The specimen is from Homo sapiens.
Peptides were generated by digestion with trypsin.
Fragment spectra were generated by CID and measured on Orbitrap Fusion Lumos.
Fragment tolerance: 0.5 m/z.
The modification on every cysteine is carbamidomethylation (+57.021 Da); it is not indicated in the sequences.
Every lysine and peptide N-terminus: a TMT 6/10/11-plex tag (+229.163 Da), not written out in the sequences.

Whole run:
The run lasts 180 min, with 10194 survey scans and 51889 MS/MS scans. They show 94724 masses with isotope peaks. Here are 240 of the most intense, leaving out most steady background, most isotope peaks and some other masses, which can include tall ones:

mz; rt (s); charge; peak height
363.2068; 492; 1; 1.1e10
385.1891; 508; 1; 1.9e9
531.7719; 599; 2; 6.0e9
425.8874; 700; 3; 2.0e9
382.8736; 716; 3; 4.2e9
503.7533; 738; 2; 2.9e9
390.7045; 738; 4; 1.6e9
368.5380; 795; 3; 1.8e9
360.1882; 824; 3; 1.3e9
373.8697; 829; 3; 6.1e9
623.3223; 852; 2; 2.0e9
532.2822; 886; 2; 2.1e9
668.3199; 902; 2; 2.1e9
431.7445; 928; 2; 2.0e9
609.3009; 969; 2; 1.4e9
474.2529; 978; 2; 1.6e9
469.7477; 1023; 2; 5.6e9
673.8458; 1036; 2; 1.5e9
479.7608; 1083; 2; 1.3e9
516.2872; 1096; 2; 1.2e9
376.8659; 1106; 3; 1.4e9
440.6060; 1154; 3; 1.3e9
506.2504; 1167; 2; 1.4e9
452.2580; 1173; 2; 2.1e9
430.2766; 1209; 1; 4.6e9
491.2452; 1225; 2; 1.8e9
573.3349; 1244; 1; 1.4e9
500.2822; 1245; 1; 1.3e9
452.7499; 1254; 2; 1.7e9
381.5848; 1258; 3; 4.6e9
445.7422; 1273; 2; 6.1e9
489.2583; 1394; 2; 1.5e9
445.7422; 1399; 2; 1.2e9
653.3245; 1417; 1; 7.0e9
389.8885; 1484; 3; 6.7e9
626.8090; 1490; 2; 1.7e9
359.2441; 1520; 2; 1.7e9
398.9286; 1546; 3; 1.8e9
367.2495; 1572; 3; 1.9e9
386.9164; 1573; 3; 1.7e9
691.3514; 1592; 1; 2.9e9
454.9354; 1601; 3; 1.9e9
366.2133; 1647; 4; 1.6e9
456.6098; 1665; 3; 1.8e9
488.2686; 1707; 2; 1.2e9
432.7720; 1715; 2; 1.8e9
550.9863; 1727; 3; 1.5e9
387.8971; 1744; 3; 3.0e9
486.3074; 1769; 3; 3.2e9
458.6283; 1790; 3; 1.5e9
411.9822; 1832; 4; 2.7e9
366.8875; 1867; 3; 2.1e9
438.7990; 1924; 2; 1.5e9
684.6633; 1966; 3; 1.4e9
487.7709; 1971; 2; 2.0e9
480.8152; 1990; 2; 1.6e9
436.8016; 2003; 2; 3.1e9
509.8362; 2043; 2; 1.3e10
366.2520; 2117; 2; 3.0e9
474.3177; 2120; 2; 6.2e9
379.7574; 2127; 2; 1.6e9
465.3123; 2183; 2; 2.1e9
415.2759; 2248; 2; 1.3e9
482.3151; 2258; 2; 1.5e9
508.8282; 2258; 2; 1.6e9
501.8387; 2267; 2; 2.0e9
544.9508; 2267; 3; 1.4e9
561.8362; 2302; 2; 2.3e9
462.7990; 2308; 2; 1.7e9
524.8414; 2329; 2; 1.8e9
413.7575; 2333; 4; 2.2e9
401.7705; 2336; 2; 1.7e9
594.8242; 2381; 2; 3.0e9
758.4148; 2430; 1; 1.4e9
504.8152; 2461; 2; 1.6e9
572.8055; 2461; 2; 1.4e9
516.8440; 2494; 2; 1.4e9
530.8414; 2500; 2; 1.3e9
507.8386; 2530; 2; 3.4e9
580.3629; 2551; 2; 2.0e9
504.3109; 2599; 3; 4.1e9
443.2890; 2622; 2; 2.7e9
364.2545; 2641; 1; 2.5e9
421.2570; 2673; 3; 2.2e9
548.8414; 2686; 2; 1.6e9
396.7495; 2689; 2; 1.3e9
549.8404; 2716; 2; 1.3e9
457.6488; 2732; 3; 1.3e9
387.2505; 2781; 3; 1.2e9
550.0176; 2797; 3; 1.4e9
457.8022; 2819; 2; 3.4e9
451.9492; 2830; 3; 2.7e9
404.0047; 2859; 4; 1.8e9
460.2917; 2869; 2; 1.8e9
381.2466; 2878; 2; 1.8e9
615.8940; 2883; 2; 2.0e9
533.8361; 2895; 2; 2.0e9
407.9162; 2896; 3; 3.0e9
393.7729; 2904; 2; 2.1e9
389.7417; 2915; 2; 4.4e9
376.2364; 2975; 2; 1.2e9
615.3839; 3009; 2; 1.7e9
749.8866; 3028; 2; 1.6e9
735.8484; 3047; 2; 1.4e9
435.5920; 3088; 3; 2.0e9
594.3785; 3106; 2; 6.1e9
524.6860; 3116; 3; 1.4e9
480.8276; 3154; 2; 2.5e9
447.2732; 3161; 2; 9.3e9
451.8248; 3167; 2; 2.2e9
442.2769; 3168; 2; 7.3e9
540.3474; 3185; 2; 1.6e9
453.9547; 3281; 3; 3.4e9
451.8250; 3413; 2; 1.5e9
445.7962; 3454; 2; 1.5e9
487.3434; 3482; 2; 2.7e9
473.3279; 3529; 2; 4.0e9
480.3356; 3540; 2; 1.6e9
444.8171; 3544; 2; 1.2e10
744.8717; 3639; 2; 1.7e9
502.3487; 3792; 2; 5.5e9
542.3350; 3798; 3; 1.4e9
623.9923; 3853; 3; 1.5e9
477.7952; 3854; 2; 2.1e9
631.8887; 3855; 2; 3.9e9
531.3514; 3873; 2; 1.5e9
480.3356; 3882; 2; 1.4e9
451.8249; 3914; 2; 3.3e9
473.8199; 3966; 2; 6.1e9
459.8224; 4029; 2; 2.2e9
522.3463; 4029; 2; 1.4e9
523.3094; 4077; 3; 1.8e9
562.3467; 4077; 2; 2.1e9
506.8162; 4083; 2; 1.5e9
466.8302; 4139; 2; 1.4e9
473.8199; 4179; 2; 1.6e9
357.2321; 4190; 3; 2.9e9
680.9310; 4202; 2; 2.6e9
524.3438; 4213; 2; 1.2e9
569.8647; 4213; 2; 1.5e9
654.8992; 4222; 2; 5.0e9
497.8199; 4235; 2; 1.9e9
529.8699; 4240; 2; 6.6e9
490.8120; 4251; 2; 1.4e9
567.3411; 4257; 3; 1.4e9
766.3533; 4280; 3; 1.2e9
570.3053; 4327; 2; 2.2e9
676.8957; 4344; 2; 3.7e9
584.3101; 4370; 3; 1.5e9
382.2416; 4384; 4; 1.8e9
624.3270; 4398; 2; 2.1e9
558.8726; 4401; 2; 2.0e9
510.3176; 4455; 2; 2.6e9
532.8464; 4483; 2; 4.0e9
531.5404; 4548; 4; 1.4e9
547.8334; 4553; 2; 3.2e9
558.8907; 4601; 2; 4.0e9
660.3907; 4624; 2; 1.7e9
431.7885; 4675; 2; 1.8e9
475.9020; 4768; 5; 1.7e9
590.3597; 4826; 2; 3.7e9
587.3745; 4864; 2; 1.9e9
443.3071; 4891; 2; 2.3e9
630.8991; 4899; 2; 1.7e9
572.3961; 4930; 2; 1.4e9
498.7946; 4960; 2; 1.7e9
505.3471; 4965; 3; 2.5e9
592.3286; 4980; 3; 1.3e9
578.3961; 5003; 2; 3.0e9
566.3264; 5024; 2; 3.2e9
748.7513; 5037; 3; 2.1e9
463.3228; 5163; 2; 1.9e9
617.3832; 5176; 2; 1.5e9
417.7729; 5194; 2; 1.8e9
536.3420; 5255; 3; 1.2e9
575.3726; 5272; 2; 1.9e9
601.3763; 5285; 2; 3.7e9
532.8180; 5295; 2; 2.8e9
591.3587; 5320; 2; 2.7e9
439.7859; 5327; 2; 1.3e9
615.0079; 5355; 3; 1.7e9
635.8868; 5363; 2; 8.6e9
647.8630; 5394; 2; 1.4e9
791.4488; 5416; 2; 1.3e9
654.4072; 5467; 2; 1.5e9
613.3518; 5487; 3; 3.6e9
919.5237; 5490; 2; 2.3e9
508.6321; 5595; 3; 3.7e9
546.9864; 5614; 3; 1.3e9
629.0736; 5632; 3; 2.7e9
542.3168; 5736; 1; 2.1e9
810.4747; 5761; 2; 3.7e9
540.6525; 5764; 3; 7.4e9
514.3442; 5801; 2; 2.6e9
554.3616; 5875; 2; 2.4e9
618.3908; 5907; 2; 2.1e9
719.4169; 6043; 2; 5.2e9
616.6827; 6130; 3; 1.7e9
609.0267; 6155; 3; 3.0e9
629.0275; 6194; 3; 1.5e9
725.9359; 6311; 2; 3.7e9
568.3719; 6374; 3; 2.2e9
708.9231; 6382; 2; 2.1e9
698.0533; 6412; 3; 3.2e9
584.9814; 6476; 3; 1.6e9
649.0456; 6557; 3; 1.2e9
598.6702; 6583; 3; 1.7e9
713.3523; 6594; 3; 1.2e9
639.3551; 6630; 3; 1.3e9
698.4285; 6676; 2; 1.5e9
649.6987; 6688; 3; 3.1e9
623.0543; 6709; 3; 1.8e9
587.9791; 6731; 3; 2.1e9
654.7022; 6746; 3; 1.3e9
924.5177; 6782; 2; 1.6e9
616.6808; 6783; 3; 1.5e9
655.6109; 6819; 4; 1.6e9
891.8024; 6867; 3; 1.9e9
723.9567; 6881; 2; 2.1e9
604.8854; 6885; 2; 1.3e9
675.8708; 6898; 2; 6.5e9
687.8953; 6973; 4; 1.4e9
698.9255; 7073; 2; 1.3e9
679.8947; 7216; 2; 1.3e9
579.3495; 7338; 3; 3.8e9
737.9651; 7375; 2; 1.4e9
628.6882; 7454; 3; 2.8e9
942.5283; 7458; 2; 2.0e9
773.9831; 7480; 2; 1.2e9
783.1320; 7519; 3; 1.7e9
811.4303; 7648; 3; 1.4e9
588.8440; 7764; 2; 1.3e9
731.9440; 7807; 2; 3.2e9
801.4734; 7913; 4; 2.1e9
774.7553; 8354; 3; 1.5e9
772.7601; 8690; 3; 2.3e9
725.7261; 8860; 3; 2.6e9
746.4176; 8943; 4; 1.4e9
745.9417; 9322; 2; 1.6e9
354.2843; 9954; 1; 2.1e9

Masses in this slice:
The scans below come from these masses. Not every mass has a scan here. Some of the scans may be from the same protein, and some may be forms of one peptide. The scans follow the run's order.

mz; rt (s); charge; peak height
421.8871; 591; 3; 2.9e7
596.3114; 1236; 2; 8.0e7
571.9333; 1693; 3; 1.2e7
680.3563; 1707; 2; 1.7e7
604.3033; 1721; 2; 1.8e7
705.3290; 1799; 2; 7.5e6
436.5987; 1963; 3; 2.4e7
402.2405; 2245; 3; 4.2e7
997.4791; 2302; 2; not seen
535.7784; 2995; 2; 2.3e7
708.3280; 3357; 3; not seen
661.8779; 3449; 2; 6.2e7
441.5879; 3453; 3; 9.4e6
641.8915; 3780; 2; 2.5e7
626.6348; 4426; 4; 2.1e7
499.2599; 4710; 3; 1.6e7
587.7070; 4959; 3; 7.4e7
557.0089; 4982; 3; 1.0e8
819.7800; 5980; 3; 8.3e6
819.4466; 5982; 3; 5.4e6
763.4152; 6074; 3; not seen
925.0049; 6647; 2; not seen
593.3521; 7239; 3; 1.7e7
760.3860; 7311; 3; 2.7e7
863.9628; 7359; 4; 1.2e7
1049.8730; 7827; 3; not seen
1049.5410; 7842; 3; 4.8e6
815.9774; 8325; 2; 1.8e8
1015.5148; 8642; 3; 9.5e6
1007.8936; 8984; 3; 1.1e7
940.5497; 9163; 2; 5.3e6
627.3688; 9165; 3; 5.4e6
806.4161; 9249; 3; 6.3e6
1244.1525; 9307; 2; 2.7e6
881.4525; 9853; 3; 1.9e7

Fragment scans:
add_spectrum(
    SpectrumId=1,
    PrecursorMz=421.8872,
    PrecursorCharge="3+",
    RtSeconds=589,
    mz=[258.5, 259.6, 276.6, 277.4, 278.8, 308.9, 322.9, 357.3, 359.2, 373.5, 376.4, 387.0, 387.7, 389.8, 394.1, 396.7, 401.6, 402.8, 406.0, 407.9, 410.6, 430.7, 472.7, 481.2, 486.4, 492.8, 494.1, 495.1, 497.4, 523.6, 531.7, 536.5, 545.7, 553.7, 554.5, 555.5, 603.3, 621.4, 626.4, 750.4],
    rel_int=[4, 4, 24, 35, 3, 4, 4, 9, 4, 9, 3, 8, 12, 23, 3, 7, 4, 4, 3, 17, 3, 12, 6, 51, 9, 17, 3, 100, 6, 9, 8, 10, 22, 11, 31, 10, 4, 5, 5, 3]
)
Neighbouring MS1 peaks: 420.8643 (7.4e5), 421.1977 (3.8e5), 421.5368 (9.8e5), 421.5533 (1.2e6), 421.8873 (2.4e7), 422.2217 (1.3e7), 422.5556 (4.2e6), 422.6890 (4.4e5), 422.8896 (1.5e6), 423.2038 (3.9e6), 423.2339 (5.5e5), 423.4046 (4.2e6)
Top hit: QREESETR
Confidence: moderate
Next best: none found
Source protein: Protein PRRC2C (PRRC2C, Q9Y520), if the peptide is right
Annotation: y5 at 621.4 | y6 at 750.4 | b5^2+ at 430.7 | b6^2+ at 495.1 | b7^2+ at 545.7 | b2-NH3 at 497.4 | b3-NH3 at 626.4 | b7-H2O^2+ at 536.5

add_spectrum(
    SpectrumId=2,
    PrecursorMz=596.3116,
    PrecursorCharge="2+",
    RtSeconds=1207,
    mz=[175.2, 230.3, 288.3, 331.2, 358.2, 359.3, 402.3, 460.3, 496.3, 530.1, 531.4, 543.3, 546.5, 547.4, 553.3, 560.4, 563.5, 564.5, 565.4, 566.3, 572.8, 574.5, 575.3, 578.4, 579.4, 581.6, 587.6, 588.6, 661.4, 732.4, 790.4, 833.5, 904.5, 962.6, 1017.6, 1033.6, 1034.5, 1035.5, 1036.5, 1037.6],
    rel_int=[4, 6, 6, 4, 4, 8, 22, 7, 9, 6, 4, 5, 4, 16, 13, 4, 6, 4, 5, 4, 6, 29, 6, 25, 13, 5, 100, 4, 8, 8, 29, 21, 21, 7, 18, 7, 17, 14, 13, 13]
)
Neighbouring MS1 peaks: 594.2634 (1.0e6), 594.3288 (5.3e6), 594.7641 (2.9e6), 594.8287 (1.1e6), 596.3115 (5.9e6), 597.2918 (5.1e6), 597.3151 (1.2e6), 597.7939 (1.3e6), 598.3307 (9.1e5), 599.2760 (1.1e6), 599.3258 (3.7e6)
Top hit: ETSNENLR
Confidence: very strong
Next best: none found
Source protein: Centromere protein F (CENPF, P49454)
Annotation: y1 at 175.2 | y2 at 288.3 | y3 at 402.3 | y4 at 531.4 | y6 at 732.4 | y7 at 833.5 | b1 at 359.3 | b2 at 460.3 | b3 at 547.4 | b4 at 661.4 | b5 at 790.4 | b6 at 904.5 | b7 at 1017.6 | a1 at 331.2 | parent-H2O^2+ at 587.6

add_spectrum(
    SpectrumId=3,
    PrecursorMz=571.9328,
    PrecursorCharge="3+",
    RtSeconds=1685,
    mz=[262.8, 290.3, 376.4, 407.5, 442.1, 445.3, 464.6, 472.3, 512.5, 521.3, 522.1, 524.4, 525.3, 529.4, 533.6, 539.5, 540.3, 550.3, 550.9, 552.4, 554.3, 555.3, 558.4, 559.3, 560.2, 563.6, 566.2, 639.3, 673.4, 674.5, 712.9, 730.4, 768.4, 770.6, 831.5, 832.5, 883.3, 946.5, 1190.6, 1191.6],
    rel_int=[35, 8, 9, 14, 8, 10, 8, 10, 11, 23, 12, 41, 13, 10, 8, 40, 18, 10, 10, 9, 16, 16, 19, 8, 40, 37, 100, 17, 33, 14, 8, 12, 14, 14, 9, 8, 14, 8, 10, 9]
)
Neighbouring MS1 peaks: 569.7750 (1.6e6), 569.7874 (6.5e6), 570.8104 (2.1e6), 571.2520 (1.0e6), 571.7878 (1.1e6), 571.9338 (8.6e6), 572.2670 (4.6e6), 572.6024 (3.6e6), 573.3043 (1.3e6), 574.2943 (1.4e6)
Top hit: AGSIDGTDEDPHDR
Confidence: very strong
Next best: none found
Source protein: U11/U12 small nuclear ribonucleoprotein 35 kDa protein (SNRNP35, Q16560)
Annotation: y2 at 290.3 | y4 at 524.4 | y4^2+ at 262.8 | y5 at 639.3 | y6 at 768.4 | y7 at 883.3 | y7^2+ at 442.1 | y9^2+ at 521.3 | y13^3+ at 472.3 | b3 at 445.3 | b4 at 558.4 | b5 at 673.4 | b6 at 730.4 | b7 at 831.5 | b8 at 946.5 | b10 at 1190.6 | b12^2+ at 712.9 | b13^2+ at 770.6 | y9-H2O^2+ at 512.5 | b7-H2O^2+ at 407.5 | b8-H2O^2+ at 464.6 | b9-H2O^2+ at 529.4 | parent-H2O^3+ at 566.2 | y4 iso1 at 525.3 | b4 iso1 at 559.3 | b5 iso1 at 674.5 | b10 iso1 at 1191.6

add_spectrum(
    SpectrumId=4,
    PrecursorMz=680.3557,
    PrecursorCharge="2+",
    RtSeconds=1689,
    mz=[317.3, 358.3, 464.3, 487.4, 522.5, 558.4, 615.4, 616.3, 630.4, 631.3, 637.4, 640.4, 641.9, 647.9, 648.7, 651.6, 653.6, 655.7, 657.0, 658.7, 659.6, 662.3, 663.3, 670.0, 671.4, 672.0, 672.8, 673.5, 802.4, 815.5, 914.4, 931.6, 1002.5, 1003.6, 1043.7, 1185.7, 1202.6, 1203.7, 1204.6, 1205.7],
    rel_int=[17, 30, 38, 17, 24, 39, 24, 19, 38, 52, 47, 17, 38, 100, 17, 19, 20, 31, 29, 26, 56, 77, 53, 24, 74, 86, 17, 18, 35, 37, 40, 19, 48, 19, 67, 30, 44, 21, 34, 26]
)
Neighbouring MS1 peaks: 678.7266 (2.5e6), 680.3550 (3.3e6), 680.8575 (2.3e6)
Top hit: QAEEQVEAAR
Confidence: very strong
Next best: none found
Source protein: Helicase SRCAP (SRCAP, Q6ZRS2)
Annotation: y3 at 317.3 | y6 at 673.5 | y7 at 802.4 | y8 at 931.6 | y9 at 1002.5 | b1 at 358.3 | b3 at 558.4 | b5 at 815.5 | b7 at 1043.7 | b9 at 1185.7 | parent-H2O^2+ at 671.4 | y9 iso1 at 1003.6

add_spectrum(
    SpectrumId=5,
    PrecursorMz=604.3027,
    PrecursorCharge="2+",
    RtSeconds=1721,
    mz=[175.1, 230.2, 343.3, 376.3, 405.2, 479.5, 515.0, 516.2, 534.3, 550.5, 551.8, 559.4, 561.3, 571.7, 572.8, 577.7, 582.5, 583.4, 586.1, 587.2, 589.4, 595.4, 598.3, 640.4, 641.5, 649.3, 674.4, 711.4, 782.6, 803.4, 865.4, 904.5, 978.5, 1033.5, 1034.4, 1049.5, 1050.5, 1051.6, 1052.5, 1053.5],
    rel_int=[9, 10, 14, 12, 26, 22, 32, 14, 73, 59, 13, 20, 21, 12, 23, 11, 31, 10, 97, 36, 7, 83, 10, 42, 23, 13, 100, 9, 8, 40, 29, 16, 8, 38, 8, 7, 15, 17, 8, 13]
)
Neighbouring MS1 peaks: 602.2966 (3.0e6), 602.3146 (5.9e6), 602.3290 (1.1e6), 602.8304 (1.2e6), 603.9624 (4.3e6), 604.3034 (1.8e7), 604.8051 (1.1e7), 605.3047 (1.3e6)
Top hit: ISEDETER
Confidence: very strong
Next best: none found
Source protein: Apoptotic chromatin condensation inducer in the nucleus (ACIN1, Q9UKV3)
Annotation: y1 at 175.1 | y3 at 405.2 | y4 at 534.3 | y5 at 649.3 | y7 at 865.4 | b1 at 343.3 | b3 at 559.4 | b4 at 674.4 | b5 at 803.4 | b6 at 904.5 | b7 at 1033.5 | y4-H2O at 516.2 | parent-H2O^2+ at 595.4 | b7 iso1 at 1034.4

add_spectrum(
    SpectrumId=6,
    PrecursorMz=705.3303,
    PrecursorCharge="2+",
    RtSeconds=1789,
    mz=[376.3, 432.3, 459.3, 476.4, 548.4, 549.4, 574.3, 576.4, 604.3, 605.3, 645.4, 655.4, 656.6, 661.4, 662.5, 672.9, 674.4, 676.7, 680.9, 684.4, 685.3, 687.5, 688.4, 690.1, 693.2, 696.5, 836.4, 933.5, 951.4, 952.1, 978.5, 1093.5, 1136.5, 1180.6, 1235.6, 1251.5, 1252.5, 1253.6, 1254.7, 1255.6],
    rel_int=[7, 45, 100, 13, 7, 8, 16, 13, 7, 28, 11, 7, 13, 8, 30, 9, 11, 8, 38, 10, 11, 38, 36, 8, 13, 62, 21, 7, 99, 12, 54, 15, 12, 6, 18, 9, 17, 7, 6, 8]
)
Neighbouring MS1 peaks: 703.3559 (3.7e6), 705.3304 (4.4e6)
Top hit: SDGSMEDANVR
Confidence: very strong
Next best: none found
Source protein: Abnormal spindle-like microcephaly-associated protein (ASPM, Q8IZT6)
Annotation: y4 at 459.3 | y5 at 574.3 | y9 at 978.5 | y10 at 1093.5 | b2 at 432.3 | b4 at 576.4 | b6 at 836.4 | b7 at 951.4 | b9 at 1136.5 | b10 at 1235.6 | y6-H2O at 685.3 | b7-H2O at 933.5 | a4 at 548.4 | parent-H2O^2+ at 696.5

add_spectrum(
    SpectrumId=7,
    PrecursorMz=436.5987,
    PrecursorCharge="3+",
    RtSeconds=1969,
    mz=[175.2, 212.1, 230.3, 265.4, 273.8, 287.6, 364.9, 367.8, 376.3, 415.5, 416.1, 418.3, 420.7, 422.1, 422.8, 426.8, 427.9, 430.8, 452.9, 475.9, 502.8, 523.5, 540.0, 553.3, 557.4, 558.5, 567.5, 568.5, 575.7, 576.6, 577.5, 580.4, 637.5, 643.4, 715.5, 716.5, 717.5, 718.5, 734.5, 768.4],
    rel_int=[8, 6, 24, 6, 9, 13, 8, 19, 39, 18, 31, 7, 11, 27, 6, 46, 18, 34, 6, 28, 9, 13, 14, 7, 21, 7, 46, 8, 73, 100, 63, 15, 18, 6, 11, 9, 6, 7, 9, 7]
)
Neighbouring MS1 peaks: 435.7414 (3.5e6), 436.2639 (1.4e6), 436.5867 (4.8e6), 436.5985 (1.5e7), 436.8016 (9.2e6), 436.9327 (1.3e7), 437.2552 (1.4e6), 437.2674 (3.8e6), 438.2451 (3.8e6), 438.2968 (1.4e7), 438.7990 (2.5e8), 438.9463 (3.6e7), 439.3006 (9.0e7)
Top hit: RTSPGGFK
Confidence: very strong
Next best: none found
Source protein: Serine/threonine-protein phosphatase 4 regulatory subunit 3B (PPP4R3B, Q5MIZ7)
Annotation: y1 at 376.3 | y2 at 523.5 | y3 at 580.4 | y4 at 637.5 | y5 at 734.5 | y5^2+ at 367.8 | b5^2+ at 364.9 | y7-H2O^2+ at 452.9 | b3-NH3 at 557.4 | b6-NH3 at 768.4 | parent-H2O^3+ at 430.8 | b3-NH3 iso1 at 558.5

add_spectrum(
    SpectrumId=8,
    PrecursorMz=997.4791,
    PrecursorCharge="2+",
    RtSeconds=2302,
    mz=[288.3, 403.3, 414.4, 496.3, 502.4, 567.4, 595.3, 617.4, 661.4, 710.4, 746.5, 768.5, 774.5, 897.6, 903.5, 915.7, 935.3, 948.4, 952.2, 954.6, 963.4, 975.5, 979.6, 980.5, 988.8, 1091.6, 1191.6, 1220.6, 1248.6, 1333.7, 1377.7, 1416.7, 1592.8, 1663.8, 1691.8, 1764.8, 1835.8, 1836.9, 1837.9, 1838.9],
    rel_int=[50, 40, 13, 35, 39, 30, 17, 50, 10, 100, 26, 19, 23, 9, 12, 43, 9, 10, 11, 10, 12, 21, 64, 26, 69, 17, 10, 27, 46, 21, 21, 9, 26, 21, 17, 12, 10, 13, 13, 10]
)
Top hit: TASQEGCQELTQEQR
Confidence: very strong
Next best: none found
Source protein: Peroxisomal ATPase PEX1 (PEX1, O43933)
Annotation: y5 at 661.4 | y6 at 774.5 | y7 at 903.5 | y9 at 1191.6 | y10 at 1248.6 | y11 at 1377.7 | y13 at 1592.8 | y14 at 1663.8 | b4 at 617.4 | b5 at 746.5 | b7 at 963.4 | b8 at 1091.6 | b9 at 1220.6 | b10 at 1333.7 | b13 at 1691.8 | y3-H2O at 414.4 | b11-H2O at 1416.7 | parent-H2O^2+ at 988.8

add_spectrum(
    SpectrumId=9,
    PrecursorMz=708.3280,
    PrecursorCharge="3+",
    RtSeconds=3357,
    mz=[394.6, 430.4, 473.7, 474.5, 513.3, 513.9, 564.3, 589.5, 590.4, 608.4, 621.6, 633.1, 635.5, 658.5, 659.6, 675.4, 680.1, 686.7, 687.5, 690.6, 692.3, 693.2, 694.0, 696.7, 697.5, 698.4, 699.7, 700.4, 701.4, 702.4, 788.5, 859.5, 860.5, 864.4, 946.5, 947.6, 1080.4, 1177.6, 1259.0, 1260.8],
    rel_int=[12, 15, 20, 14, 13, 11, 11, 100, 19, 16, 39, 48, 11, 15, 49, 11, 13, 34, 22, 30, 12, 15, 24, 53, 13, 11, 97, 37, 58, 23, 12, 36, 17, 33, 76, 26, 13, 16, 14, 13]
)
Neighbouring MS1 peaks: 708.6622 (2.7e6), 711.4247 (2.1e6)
Top hit: DSENLASPSEYPENGER
Confidence: strong
Next best: none found
Source protein: Nuclear pore complex protein Nup98-Nup96 (NUP98, P52948)
Annotation: y6 at 701.4 | y7 at 864.4 | y9 at 1080.4 | y10 at 1177.6 | y10^2+ at 589.5 | y11^2+ at 633.1 | b4 at 675.4 | b5 at 788.5 | b6 at 859.5 | b6^2+ at 430.4 | b7 at 946.5 | b8-H2O^2+ at 513.3 | b10-H2O^2+ at 621.6 | y6 iso1 at 702.4 | b6 iso1 at 860.5 | b7 iso1 at 947.6

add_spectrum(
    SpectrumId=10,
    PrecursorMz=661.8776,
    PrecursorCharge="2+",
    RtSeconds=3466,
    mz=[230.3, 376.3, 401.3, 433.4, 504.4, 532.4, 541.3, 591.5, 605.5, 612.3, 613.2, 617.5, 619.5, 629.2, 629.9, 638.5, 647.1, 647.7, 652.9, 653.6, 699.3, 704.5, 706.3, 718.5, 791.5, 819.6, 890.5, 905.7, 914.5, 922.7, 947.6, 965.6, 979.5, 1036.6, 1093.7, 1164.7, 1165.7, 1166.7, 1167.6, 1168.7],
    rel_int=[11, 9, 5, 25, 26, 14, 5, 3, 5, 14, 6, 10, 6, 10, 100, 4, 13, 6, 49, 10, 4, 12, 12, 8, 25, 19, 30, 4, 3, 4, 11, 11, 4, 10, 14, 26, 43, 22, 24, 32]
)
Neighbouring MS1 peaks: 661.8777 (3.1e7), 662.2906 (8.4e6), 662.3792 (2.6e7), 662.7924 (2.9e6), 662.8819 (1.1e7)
Top hit: GGGMSSLAGK
Confidence: very strong
Next best: none found
Source protein: E3 ubiquitin-protein ligase DTX3L (DTX3L, Q8TDB6)
Annotation: y1 at 376.3 | y2 at 433.4 | y3 at 504.4 | y4 at 617.5 | y5 at 704.5 | y6 at 791.5 | y7 at 922.7 | y8 at 979.5 | y9 at 1036.6 | b3 at 401.3 | b4 at 532.4 | b5 at 619.5 | b6 at 706.3 | b7 at 819.6 | b8 at 890.5 | b9 at 947.6 | a5 at 591.5 | parent-H2O^2+ at 652.9

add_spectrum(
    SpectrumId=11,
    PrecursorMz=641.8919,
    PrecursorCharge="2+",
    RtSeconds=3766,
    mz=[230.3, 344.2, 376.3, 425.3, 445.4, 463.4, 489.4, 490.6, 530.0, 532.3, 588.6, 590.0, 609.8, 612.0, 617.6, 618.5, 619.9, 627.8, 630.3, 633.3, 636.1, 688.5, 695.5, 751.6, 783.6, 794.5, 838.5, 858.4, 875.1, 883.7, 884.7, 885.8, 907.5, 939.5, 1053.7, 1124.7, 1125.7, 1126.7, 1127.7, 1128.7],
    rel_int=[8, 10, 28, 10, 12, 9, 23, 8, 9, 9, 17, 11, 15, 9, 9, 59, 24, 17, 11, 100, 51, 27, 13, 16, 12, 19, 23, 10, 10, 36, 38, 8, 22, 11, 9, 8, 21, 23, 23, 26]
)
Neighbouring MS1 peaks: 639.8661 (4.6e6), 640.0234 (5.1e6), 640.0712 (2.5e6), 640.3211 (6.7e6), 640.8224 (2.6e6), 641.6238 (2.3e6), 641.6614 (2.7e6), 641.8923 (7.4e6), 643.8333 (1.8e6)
Top hit: NTSYVLK
Confidence: very strong
Next best: none found
Source protein: Zinc finger protein 280C (ZNF280C, Q8ND82)
Annotation: y1 at 376.3 | y2 at 489.4 | y3 at 588.6 | y4 at 751.6 | y5 at 838.5 | y6 at 939.5 | b1 at 344.2 | b2 at 445.4 | b3 at 532.3 | b4 at 695.5 | b5 at 794.5 | b6 at 907.5 | parent-H2O^2+ at 633.3 | y2 iso1 at 490.6

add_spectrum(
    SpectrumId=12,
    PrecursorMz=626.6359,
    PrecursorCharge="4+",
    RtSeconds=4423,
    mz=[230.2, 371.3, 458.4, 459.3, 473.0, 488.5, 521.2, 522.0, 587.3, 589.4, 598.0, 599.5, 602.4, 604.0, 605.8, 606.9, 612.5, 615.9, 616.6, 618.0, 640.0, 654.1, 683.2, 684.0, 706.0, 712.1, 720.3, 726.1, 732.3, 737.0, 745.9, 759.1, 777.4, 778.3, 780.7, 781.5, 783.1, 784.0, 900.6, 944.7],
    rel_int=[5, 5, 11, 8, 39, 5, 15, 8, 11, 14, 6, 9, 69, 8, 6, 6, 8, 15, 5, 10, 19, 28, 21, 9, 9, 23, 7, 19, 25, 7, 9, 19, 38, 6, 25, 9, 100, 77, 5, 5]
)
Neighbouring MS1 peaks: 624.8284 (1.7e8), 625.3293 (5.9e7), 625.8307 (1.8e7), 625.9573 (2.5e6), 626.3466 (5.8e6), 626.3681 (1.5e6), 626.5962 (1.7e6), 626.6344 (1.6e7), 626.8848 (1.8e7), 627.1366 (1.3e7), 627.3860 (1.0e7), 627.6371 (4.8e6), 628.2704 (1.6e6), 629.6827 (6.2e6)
Top hit: VEEKPPPAPSIATKPVR
Confidence: very strong
Next best: none found
Source protein: Protein PRRC2C (PRRC2C, Q9Y520)
Annotation: y3 at 371.3 | y6 at 900.6 | y9^2+ at 599.5 | y12^2+ at 732.3 | y12^3+ at 488.5 | y13^2+ at 780.7 | y14^3+ at 640.0 | y16^3+ at 726.1 | b2 at 458.4 | b3 at 587.3 | b4 at 944.7 | b4^2+ at 473.0 | b8^2+ at 654.1 | b10^2+ at 745.9 | b14^3+ at 712.1 | b16^3+ at 777.4 | b10-H2O^2+ at 737.0 | y15^3+ or y11^2+ at 683.2

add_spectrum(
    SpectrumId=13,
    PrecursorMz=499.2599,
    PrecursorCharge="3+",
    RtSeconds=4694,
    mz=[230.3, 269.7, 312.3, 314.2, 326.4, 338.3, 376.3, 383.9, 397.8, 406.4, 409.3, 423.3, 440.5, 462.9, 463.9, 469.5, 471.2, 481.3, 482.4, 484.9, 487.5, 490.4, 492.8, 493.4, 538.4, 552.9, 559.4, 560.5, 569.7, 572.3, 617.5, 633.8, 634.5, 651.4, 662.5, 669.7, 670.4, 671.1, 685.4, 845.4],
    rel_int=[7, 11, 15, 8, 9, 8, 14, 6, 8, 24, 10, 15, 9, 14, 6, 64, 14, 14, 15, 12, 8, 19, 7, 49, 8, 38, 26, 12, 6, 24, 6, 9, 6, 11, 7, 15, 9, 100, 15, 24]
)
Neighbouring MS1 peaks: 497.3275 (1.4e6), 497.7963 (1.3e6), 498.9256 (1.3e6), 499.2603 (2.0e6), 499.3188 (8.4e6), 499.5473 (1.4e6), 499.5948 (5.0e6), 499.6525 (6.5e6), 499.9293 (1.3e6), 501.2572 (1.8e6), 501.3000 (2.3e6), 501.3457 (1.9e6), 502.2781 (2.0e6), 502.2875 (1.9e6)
Top hit: HNGICIYFSR
Confidence: very strong
Next best: none found
Source protein: Nuclear pore complex protein Nup155 (NUP155, O75694)
Annotation: y3 at 409.3 | y4 at 572.3 | y5 at 685.4 | y6 at 845.4 | y6^2+ at 423.3 | b2 at 481.3 | b3 at 538.4 | b3^2+ at 269.7 | b4 at 651.4 | b4^2+ at 326.4 | b5^2+ at 406.4 | b6^2+ at 462.9 | b4-NH3 at 634.5 | parent-H2O^3+ at 493.4

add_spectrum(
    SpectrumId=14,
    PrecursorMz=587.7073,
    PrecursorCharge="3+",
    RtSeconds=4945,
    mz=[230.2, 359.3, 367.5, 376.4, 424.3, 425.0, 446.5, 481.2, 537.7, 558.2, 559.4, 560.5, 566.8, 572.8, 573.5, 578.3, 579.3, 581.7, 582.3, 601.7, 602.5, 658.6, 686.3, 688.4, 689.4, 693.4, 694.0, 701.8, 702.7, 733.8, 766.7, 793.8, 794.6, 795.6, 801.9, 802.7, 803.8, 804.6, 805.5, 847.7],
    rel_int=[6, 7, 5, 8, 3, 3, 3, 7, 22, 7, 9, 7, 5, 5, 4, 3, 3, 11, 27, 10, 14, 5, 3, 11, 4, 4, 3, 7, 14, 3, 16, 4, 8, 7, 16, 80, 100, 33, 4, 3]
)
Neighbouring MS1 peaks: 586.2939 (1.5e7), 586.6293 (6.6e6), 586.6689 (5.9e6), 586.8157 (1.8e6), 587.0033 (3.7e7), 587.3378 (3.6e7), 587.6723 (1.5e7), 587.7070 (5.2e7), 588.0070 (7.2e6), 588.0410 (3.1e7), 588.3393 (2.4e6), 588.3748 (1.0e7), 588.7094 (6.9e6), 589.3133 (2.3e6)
Top hit: TVEENILKK
Confidence: very strong
Next best: none found
Source protein: Helicase SRCAP (SRCAP, Q6ZRS2)
Annotation: y1 at 376.4 | y2^2+ at 367.5 | y5^2+ at 537.7 | b3 at 559.4 | b4 at 688.4 | b5 at 802.7 | b4 iso1 at 689.4

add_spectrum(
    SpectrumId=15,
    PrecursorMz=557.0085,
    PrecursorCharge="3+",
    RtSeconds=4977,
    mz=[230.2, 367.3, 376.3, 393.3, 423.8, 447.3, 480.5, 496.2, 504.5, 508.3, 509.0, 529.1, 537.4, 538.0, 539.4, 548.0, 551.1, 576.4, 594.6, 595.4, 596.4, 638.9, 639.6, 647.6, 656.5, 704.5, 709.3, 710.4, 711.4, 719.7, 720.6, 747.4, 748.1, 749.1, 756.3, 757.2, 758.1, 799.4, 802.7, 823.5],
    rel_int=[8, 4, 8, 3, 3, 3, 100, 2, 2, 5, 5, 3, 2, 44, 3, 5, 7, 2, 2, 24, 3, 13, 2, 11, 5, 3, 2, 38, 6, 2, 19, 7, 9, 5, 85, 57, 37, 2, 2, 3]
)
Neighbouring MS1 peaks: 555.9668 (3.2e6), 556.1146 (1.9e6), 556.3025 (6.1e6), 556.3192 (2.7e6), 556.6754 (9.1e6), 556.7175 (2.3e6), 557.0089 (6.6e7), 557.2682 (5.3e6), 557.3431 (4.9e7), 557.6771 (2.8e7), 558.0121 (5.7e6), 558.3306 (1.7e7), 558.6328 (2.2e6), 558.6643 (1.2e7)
Top hit: YSDDLLKK
Confidence: very strong
Next best: none found
Source protein: Queuosine 5'-phosphate N-glycosylase/hydrolase (QNG1, Q5T6V5)
Annotation: y1 at 376.3 | y5^2+ at 538.0 | b1 at 393.3 | b3 at 595.4 | b4 at 710.4 | b5 at 823.5 | b7^2+ at 647.6 | y4^2+ or b2 at 480.5 | b3 iso1 at 596.4 | b4 iso1 at 711.4

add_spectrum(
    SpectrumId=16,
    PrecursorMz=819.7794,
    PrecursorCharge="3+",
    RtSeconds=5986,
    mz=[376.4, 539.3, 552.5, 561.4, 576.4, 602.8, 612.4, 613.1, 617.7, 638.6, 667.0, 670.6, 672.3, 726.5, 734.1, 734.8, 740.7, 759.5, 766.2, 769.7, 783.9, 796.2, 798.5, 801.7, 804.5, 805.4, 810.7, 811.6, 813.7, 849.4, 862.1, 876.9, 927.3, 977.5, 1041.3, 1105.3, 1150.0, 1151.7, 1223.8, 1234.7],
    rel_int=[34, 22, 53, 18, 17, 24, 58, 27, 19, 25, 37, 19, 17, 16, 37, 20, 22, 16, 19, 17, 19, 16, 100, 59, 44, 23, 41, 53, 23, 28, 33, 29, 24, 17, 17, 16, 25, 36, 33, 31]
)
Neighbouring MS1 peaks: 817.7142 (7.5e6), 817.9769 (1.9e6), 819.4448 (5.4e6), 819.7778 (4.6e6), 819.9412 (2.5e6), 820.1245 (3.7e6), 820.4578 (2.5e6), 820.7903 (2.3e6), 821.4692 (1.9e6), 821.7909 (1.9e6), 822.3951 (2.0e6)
Top hit: KETCVQAGFQDMNIK via the M+1 peak
Confidence: very strong
Next best: none found
Source protein: Abnormal spindle-like microcephaly-associated protein (ASPM, Q8IZT6)
Annotation: y1 at 376.4 | y4 at 734.1 | y5 at 849.4 | b6^2+ at 602.8 | b7^2+ at 638.6 | b8^2+ at 667.0 | b10^2+ at 804.5 | b11^2+ at 862.1 | b12^2+ at 927.3 | b14^2+ at 1041.3 | y11^2+ or b9^2+ at 740.7 | y6 or b4 at 977.5 | parent-H2O^3+ at 813.7

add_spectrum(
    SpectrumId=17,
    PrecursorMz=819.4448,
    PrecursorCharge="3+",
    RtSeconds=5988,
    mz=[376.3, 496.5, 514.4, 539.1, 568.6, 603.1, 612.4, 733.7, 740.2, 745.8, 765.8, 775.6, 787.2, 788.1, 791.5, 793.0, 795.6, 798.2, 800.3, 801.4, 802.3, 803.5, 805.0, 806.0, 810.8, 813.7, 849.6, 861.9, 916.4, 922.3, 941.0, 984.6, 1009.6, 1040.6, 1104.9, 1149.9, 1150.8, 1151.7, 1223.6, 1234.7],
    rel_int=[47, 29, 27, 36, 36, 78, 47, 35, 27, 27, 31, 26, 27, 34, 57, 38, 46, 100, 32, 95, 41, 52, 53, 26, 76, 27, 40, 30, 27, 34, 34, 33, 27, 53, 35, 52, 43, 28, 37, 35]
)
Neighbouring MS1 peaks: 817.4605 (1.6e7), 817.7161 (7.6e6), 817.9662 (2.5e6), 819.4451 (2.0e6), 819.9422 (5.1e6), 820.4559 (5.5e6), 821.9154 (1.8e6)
Top hit: KETCVQAGFQDMNIK
Confidence: very strong
Next best: none found
Source protein: Abnormal spindle-like microcephaly-associated protein (ASPM, Q8IZT6)
Annotation: y1 at 376.3 | y5 at 849.6 | b5^2+ at 539.1 | b13^2+ at 984.6 | b6^2+ or y3 at 603.1 | y11^2+ or b9^2+ at 740.2 | b11^2+ or y13-H2O^2+ at 861.9 | parent-H2O^3+ at 813.7

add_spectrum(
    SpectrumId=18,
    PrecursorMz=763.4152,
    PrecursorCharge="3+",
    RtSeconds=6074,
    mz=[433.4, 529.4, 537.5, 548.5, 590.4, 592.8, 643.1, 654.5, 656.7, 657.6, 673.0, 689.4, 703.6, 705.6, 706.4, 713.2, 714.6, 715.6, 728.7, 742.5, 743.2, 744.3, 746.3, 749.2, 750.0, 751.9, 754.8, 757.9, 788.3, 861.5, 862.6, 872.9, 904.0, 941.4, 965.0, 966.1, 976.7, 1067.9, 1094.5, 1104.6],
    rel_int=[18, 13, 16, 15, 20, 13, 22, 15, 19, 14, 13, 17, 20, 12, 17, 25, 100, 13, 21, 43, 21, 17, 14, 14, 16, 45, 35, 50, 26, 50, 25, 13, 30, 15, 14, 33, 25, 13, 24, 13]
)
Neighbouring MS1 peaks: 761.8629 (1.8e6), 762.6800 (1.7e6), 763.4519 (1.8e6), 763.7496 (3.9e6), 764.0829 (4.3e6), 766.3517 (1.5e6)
Top hit: RGSLLWNQQDGTLSLSQR
Confidence: strong
Next best: none found
Source protein: ER membrane protein complex subunit 10 (EMC10, Q5UCC4)
Annotation: y5 at 590.4 | y6 at 703.6 | y8 at 861.5 | y9 at 976.7 | y10 at 1104.6 | b10^2+ at 714.6 | b10-H2O^2+ at 705.6 | parent-H2O^3+ at 757.9 | y8 iso1 at 862.6

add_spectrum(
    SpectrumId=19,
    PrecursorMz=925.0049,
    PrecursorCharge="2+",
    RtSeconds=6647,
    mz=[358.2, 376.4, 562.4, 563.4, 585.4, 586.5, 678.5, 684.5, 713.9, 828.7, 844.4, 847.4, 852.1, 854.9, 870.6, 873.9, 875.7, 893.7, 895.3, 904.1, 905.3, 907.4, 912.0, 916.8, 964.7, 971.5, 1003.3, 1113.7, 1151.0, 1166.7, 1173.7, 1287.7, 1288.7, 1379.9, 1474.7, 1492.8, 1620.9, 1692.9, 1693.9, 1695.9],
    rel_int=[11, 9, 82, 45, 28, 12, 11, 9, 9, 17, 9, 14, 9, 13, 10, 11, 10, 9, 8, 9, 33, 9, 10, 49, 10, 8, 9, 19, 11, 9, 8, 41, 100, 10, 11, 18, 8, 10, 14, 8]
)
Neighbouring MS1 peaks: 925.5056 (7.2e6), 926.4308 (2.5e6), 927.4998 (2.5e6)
Top hit: QINVCSQLDWK
Confidence: very strong
Next best: none found
Source protein: Nuclear pore complex protein Nup98-Nup96 (NUP98, P52948)
Annotation: y1 at 376.4 | y2 at 562.4 | b1 at 358.2 | b3 at 585.4 | b4 at 684.5 | b5 at 844.4 | b9 at 1287.7 | y10-NH3 at 1474.7 | parent-NH3^2+ at 916.8 | b3 iso1 at 586.5

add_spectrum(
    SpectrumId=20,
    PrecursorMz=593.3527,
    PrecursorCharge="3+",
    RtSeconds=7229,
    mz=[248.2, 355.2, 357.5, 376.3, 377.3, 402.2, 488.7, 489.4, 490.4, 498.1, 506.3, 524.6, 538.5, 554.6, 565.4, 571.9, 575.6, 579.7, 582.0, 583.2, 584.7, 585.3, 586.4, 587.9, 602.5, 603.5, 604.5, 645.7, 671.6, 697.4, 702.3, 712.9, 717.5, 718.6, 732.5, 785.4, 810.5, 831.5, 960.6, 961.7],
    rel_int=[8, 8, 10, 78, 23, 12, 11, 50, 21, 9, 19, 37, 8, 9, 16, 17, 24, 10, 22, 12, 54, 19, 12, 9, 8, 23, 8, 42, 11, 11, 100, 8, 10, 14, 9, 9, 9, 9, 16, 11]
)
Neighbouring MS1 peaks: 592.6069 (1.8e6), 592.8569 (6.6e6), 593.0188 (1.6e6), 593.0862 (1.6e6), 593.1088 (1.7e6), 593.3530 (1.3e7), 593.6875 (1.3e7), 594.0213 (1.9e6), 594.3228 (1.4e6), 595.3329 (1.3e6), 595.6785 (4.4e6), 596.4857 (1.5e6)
Top hit: YLILDEAQNIK
Confidence: very strong
Next best: none found
Source protein: Helicase SRCAP (SRCAP, Q6ZRS2)
Annotation: y1 at 376.3 | y2 at 489.4 | y3 at 603.5 | y5^2+ at 402.2 | b2 at 506.3 | b4 at 732.5 | b6^2+ at 488.7 | b7^2+ at 524.6 | b9^2+ at 645.7 | b10^2+ at 702.3 | y3-H2O at 585.3 | y1 iso1 at 377.3 | y2 iso1 at 490.4 | y3 iso1 at 604.5

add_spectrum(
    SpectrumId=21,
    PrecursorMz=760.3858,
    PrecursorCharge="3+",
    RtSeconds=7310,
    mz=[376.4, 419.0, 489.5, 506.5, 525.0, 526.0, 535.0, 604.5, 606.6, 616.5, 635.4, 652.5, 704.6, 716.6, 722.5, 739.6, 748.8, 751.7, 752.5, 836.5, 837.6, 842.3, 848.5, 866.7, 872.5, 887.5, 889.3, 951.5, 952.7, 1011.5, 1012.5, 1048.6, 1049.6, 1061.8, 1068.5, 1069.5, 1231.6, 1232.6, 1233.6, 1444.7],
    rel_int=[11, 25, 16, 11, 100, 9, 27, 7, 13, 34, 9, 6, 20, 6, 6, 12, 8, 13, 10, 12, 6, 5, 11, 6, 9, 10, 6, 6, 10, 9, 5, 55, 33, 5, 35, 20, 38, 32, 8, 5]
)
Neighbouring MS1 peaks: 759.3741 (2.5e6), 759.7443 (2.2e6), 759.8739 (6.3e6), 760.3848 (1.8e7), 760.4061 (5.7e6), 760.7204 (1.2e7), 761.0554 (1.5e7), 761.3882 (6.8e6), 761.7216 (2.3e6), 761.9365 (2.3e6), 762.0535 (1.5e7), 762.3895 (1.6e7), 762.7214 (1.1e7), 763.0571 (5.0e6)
Top hit: FGGPEMYGYPDPSYLK
Confidence: very strong
Next best: none found
Source protein: E3 ubiquitin-protein ligase DTX3L (DTX3L, Q8TDB6)
Annotation: y1 at 376.4 | y2 at 489.5 | y3 at 652.5 | y4 at 739.6 | y5 at 836.5 | y5^2+ at 419.0 | y6 at 951.5 | y7 at 1048.6 | y7^2+ at 525.0 | y8^2+ at 606.6 | y10^2+ at 716.6 | b6 at 848.5 | b7 at 1011.5 | b7^2+ at 506.5 | b8 at 1068.5 | b8^2+ at 535.0 | b9 at 1231.6 | b9^2+ at 616.5 | b15^2+ at 952.7 | y5 iso1 at 837.6 | b7 iso1 at 1012.5 | y7 iso1 at 1049.6 | b8 iso1 at 1069.5 | b9 iso1 at 1232.6

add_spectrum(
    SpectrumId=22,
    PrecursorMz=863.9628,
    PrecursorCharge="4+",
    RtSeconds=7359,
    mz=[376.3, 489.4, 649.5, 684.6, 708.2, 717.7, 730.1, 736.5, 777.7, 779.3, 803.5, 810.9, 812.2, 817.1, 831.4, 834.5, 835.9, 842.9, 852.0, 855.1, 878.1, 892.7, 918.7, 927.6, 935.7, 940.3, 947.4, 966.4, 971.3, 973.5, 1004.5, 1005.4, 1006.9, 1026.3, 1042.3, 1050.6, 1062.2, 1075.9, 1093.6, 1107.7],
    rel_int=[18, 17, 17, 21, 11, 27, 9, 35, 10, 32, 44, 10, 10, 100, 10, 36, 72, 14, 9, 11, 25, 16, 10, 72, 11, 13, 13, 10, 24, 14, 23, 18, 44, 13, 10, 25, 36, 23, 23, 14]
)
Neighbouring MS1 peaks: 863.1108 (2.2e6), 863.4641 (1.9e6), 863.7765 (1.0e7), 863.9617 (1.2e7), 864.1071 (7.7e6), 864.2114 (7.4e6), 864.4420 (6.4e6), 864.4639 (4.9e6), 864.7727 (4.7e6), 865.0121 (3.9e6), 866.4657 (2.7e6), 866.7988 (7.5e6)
Top hit: unknown

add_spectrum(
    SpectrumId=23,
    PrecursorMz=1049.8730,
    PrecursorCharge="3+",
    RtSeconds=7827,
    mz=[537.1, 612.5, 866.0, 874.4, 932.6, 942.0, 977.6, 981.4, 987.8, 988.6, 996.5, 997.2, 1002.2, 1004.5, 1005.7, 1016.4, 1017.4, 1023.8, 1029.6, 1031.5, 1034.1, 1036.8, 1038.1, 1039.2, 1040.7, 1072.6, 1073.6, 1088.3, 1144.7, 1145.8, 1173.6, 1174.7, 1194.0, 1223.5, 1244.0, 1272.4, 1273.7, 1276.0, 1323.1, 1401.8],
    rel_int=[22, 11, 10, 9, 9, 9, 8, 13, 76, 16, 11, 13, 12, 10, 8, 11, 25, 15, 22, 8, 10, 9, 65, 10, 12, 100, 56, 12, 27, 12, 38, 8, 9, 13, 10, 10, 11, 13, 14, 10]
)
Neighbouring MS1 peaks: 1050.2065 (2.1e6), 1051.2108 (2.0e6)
Top hit: LPTAPFGCAPGTSFLQVTPPTSQNTTAR via the M+1 peak
Confidence: strong
Next best: none found
Source protein: Zinc finger protein 280C (ZNF280C, Q8ND82)
Annotation: y10 at 1072.6 | y11 at 1173.6 | y19^2+ at 1002.2 | b4 at 612.5 | b9 at 1144.7 | b17^2+ at 987.8 | y16^2+ or b15^2+ at 874.4 | b9 iso1 at 1145.8 | y11 iso1 at 1174.7

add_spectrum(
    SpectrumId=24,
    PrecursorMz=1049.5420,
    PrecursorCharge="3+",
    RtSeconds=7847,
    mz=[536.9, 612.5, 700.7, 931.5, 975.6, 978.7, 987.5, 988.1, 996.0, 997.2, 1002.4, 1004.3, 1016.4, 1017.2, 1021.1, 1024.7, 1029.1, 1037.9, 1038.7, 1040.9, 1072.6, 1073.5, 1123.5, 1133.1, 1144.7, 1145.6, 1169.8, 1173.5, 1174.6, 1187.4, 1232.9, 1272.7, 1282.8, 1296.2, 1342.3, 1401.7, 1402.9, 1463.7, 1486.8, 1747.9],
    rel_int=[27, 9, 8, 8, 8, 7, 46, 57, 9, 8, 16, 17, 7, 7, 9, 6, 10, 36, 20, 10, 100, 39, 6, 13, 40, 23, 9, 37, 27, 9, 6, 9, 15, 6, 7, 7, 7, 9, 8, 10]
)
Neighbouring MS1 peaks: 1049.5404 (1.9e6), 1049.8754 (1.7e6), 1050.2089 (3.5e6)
Top hit: LPTAPFGCAPGTSFLQVTPPTSQNTTAR
Confidence: strong
Next best: none found
Source protein: Zinc finger protein 280C (ZNF280C, Q8ND82)
Annotation: y9 at 975.6 | y10 at 1072.6 | y10^2+ at 536.9 | y11 at 1173.5 | y12 at 1272.7 | y16 at 1747.9 | y19^2+ at 1002.4 | y27^2+ at 1402.9 | b4 at 612.5 | b9 at 1144.7 | b13 at 1486.8 | b17^2+ at 987.5 | b17-H2O^2+ at 978.7 | y13^2+ or b12^2+ at 700.7 | y20^2+ or b18^2+ at 1037.9 | b9 iso1 at 1145.6 | y11 iso1 at 1174.6

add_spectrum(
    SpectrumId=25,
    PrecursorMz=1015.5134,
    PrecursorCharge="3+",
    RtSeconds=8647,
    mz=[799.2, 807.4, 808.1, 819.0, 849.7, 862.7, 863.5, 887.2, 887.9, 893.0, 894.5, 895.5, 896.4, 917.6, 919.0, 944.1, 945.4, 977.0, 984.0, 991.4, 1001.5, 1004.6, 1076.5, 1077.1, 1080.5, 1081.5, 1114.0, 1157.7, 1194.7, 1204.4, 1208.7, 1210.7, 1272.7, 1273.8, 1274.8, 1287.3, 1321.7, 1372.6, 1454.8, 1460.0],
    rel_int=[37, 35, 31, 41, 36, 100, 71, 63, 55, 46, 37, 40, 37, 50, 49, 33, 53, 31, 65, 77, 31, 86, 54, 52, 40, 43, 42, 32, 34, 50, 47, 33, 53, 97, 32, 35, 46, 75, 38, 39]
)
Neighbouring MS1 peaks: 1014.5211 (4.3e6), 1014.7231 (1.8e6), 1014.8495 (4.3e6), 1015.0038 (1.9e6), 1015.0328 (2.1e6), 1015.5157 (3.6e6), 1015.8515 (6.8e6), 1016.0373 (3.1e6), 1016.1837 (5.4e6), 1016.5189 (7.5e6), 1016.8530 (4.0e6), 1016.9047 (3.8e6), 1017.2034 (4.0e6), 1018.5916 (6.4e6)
Top hit: ELLTMQLVDWHQLQADSFIQDER
Confidence: strong
Next best: none found
Source protein: Nuclear pore complex protein Nup98-Nup96 (NUP98, P52948)
Annotation: y6 at 807.4 | y7 at 894.5 | y9 at 1080.5 | y10 at 1208.7 | y11 at 1321.7 | y14^2+ at 887.2 | y21^2+ at 1287.3 | b8 at 1157.7 | b9 at 1272.7 | b12^2+ at 862.7 | b13^2+ at 919.0

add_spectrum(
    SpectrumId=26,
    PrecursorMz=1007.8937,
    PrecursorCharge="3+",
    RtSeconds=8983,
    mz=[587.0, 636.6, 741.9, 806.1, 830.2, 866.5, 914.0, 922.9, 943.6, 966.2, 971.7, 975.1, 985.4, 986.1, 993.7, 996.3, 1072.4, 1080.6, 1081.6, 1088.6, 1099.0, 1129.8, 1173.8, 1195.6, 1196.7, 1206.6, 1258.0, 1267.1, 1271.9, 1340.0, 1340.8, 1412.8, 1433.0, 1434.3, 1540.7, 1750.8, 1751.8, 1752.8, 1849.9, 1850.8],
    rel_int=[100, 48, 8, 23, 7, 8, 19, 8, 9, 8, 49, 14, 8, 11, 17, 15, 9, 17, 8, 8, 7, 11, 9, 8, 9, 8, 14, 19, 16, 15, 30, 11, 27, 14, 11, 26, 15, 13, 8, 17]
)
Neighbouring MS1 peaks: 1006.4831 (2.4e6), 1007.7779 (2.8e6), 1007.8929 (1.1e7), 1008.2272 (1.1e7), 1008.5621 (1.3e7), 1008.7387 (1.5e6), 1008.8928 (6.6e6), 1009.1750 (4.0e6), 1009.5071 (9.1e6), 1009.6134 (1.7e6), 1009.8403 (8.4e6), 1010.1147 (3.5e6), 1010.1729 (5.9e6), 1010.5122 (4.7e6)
Top hit: IFPIKDVPLETDDLTTWLYQR
Confidence: very strong
Next best: none found
Source protein: Acyl-CoA:lysophosphatidylglycerol acyltransferase 1 (LPGAT1, Q92604)
Annotation: y6 at 866.5 | y8 at 1080.6 | y9 at 1195.6 | y12 at 1540.7 | y14 at 1750.8 | y15 at 1849.9 | y19^2+ at 1267.1 | y20^2+ at 1340.0 | b6^2+ at 587.0 | b7 at 1271.9 | b7^2+ at 636.6 | b9^2+ at 741.9 | b10^2+ at 806.1 | b12^2+ at 914.0 | b13^2+ at 971.7 | y8 iso1 at 1081.6 | y14 iso1 at 1751.8

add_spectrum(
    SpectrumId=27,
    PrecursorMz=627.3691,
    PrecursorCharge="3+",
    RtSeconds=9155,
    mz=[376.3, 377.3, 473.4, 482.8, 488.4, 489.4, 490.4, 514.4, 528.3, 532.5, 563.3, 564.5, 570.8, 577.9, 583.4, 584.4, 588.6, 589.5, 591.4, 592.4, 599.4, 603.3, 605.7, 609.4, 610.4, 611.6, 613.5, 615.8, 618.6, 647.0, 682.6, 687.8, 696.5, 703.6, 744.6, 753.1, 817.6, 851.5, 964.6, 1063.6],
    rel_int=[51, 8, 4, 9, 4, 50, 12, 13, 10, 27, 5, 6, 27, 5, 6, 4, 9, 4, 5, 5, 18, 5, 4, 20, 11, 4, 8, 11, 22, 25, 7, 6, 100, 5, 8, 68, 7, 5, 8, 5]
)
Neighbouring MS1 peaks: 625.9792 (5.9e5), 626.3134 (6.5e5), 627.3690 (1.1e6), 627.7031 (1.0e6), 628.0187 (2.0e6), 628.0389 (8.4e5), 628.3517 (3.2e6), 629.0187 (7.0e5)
Top hit: EIMTFLVNDVLK
Confidence: very strong
Next best: none found
Source protein: Abnormal spindle-like microcephaly-associated protein (ASPM, Q8IZT6)
Annotation: y1 at 376.3 | y2 at 489.4 | y3 at 588.6 | y4 at 703.6 | y5 at 817.6 | b3 at 603.3 | b5 at 851.5 | b6 at 964.6 | b6^2+ at 482.8 | b7 at 1063.6 | b7^2+ at 532.5 | b9^2+ at 647.0 | b10^2+ at 696.5 | b11^2+ at 753.1 | y1 iso1 at 377.3 | y2 iso1 at 490.4

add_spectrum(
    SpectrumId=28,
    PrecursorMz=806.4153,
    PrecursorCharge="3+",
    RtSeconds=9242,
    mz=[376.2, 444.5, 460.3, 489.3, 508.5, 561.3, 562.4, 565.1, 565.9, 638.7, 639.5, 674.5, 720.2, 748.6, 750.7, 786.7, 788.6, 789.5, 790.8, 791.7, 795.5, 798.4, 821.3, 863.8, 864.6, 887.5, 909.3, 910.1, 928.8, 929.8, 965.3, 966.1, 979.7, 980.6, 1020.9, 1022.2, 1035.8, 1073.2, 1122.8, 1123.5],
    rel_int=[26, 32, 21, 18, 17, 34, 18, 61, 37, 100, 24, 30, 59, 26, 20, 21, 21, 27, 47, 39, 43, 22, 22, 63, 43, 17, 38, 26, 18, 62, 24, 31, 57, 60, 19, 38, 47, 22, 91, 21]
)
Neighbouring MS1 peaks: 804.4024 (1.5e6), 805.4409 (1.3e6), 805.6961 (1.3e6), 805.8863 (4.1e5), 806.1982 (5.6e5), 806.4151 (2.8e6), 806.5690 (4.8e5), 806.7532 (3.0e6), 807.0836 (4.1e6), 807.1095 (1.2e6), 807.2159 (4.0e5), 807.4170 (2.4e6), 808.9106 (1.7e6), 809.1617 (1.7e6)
Top hit: SENPMVQLFYGTFLTEGVR
Confidence: strong
Next best: none found
Source protein: Ubiquitin carboxyl-terminal hydrolase 28 (USP28, Q96RU2)
Annotation: y4 at 460.3 | y5 at 561.3 | y6 at 674.5 | y7 at 821.3 | y16^2+ at 929.8 | b5 at 788.6 | b6 at 887.5 | b7^2+ at 508.5 | b9^2+ at 638.7 | b10^2+ at 720.2 | b11^2+ at 748.6 | b15^2+ or y9 at 979.7

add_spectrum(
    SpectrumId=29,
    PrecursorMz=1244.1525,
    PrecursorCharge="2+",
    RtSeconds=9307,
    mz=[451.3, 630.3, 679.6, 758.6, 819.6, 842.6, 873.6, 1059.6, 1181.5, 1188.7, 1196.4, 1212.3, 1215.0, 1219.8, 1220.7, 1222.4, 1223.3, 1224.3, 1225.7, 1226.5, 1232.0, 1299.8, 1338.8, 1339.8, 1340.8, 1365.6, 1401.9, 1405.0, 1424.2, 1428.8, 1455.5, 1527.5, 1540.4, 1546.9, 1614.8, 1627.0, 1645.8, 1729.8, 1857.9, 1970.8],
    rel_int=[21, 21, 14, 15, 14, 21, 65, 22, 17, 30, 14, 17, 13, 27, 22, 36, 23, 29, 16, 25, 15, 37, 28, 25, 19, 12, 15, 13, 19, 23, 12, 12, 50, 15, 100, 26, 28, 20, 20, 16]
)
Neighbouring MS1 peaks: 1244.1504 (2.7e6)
Top hit: SSLIQDWETSGLVYLDYIR
Confidence: very strong
Next best: none found
Source protein: Nuclear pore complex protein Nup98-Nup96 (NUP98, P52948)
Annotation: y3 at 451.3 | y5 at 679.6 | y6 at 842.6 | y11 at 1299.8 | y12 at 1428.8 | y13 at 1614.8 | y14 at 1729.8 | y15 at 1857.9 | y16 at 1970.8 | b4 at 630.3 | b5 at 758.6 | b6 at 873.6 | b7 at 1059.6 | b8 at 1188.7 | b12 at 1546.9 | b13 at 1645.8

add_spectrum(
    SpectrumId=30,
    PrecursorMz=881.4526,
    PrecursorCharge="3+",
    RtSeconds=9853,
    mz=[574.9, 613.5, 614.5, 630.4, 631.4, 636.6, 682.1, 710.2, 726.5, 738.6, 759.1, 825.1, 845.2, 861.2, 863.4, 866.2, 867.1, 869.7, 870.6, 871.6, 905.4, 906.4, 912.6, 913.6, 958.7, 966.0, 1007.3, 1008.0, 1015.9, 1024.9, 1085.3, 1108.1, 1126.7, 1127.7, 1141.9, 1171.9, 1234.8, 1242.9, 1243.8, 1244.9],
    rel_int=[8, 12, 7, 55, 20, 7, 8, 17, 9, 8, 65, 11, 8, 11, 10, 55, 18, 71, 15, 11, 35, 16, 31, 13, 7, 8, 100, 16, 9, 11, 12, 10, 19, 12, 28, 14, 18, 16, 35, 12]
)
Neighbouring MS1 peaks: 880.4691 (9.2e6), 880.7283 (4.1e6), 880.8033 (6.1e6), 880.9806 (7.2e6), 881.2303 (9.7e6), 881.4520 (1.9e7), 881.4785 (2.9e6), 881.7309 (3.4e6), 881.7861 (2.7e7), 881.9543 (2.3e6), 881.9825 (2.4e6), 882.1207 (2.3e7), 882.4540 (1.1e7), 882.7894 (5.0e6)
Top hit: no reliable match

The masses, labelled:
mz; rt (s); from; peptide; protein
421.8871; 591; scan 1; QREESETR (uncertain); PRRC2C, if the peptide is right
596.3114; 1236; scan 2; ETSNENLR; CENPF
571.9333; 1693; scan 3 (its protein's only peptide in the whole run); AGSIDGTDEDPHDR; SNRNP35 (rests on one peptide)
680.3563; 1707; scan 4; QAEEQVEAAR; SRCAP
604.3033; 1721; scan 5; ISEDETER; ACIN1
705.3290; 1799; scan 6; SDGSMEDANVR; ASPM
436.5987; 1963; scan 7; RTSPGGFK; PPP4R3B
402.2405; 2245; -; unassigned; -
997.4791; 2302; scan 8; TASQEGCQELTQEQR; PEX1
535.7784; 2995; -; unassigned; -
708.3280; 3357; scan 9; DSENLASPSEYPENGER; NUP98
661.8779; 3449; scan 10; GGGMSSLAGK; DTX3L
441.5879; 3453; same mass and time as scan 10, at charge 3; GGGMSSLAGK; DTX3L
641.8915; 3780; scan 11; NTSYVLK; ZNF280C
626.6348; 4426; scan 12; VEEKPPPAPSIATKPVR; PRRC2C
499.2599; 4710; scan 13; HNGICIYFSR; NUP155
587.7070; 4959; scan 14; TVEENILKK; SRCAP
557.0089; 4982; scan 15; YSDDLLKK; QNG1
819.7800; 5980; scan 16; KETCVQAGFQDMNIK via the M+1 peak; ASPM
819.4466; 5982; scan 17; KETCVQAGFQDMNIK; ASPM
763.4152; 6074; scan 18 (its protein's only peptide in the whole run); RGSLLWNQQDGTLSLSQR; EMC10 (rests on one peptide)
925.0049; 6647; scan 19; QINVCSQLDWK; NUP98
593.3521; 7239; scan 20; YLILDEAQNIK; SRCAP
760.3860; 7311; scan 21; FGGPEMYGYPDPSYLK; DTX3L
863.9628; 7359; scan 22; unassigned; -
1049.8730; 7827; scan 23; LPTAPFGCAPGTSFLQVTPPTSQNTTAR via the M+1 peak; ZNF280C
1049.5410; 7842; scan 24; LPTAPFGCAPGTSFLQVTPPTSQNTTAR; ZNF280C
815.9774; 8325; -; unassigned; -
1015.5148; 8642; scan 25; ELLTMQLVDWHQLQADSFIQDER; NUP98
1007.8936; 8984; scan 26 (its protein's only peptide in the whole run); IFPIKDVPLETDDLTTWLYQR; LPGAT1 (rests on one peptide)
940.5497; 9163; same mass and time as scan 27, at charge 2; EIMTFLVNDVLK; ASPM
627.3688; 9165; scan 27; EIMTFLVNDVLK; ASPM
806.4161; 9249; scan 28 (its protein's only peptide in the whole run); SENPMVQLFYGTFLTEGVR; USP28 (rests on one peptide)
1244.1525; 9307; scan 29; SSLIQDWETSGLVYLDYIR; NUP98
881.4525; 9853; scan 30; unassigned; -

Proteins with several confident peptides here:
- Scans 4, 14 and 20: 3 peptides of Helicase SRCAP (SRCAP, Q6ZRS2). These scans cover residues 742-752, 2171-2179 and 2334-2343 of its 3230 residues.
- Scans 6, 16, 17 and 27: 3 peptides of Abnormal spindle-like microcephaly-associated protein (ASPM, Q8IZT6). These scans cover residues 120-131, 577-587 and 2604-2618 of its 3477 residues.
- Scans 9, 19, 25 and 29: 4 peptides of Nuclear pore complex protein Nup98-Nup96 (NUP98, P52948). These scans cover residues 617-633, 1373-1395, 1415-1425 and 1680-1698 of its 1817 residues.
- Scans 10 and 21: 2 peptides of E3 ubiquitin-protein ligase DTX3L (DTX3L, Q8TDB6). These scans cover residues 509-518 and 713-728 of its 740 residues.
- Scans 11, 23 and 24: 2 peptides of Zinc finger protein 280C (ZNF280C, Q8ND82). These scans cover residues 168-174 and 523-550 of its 737 residues.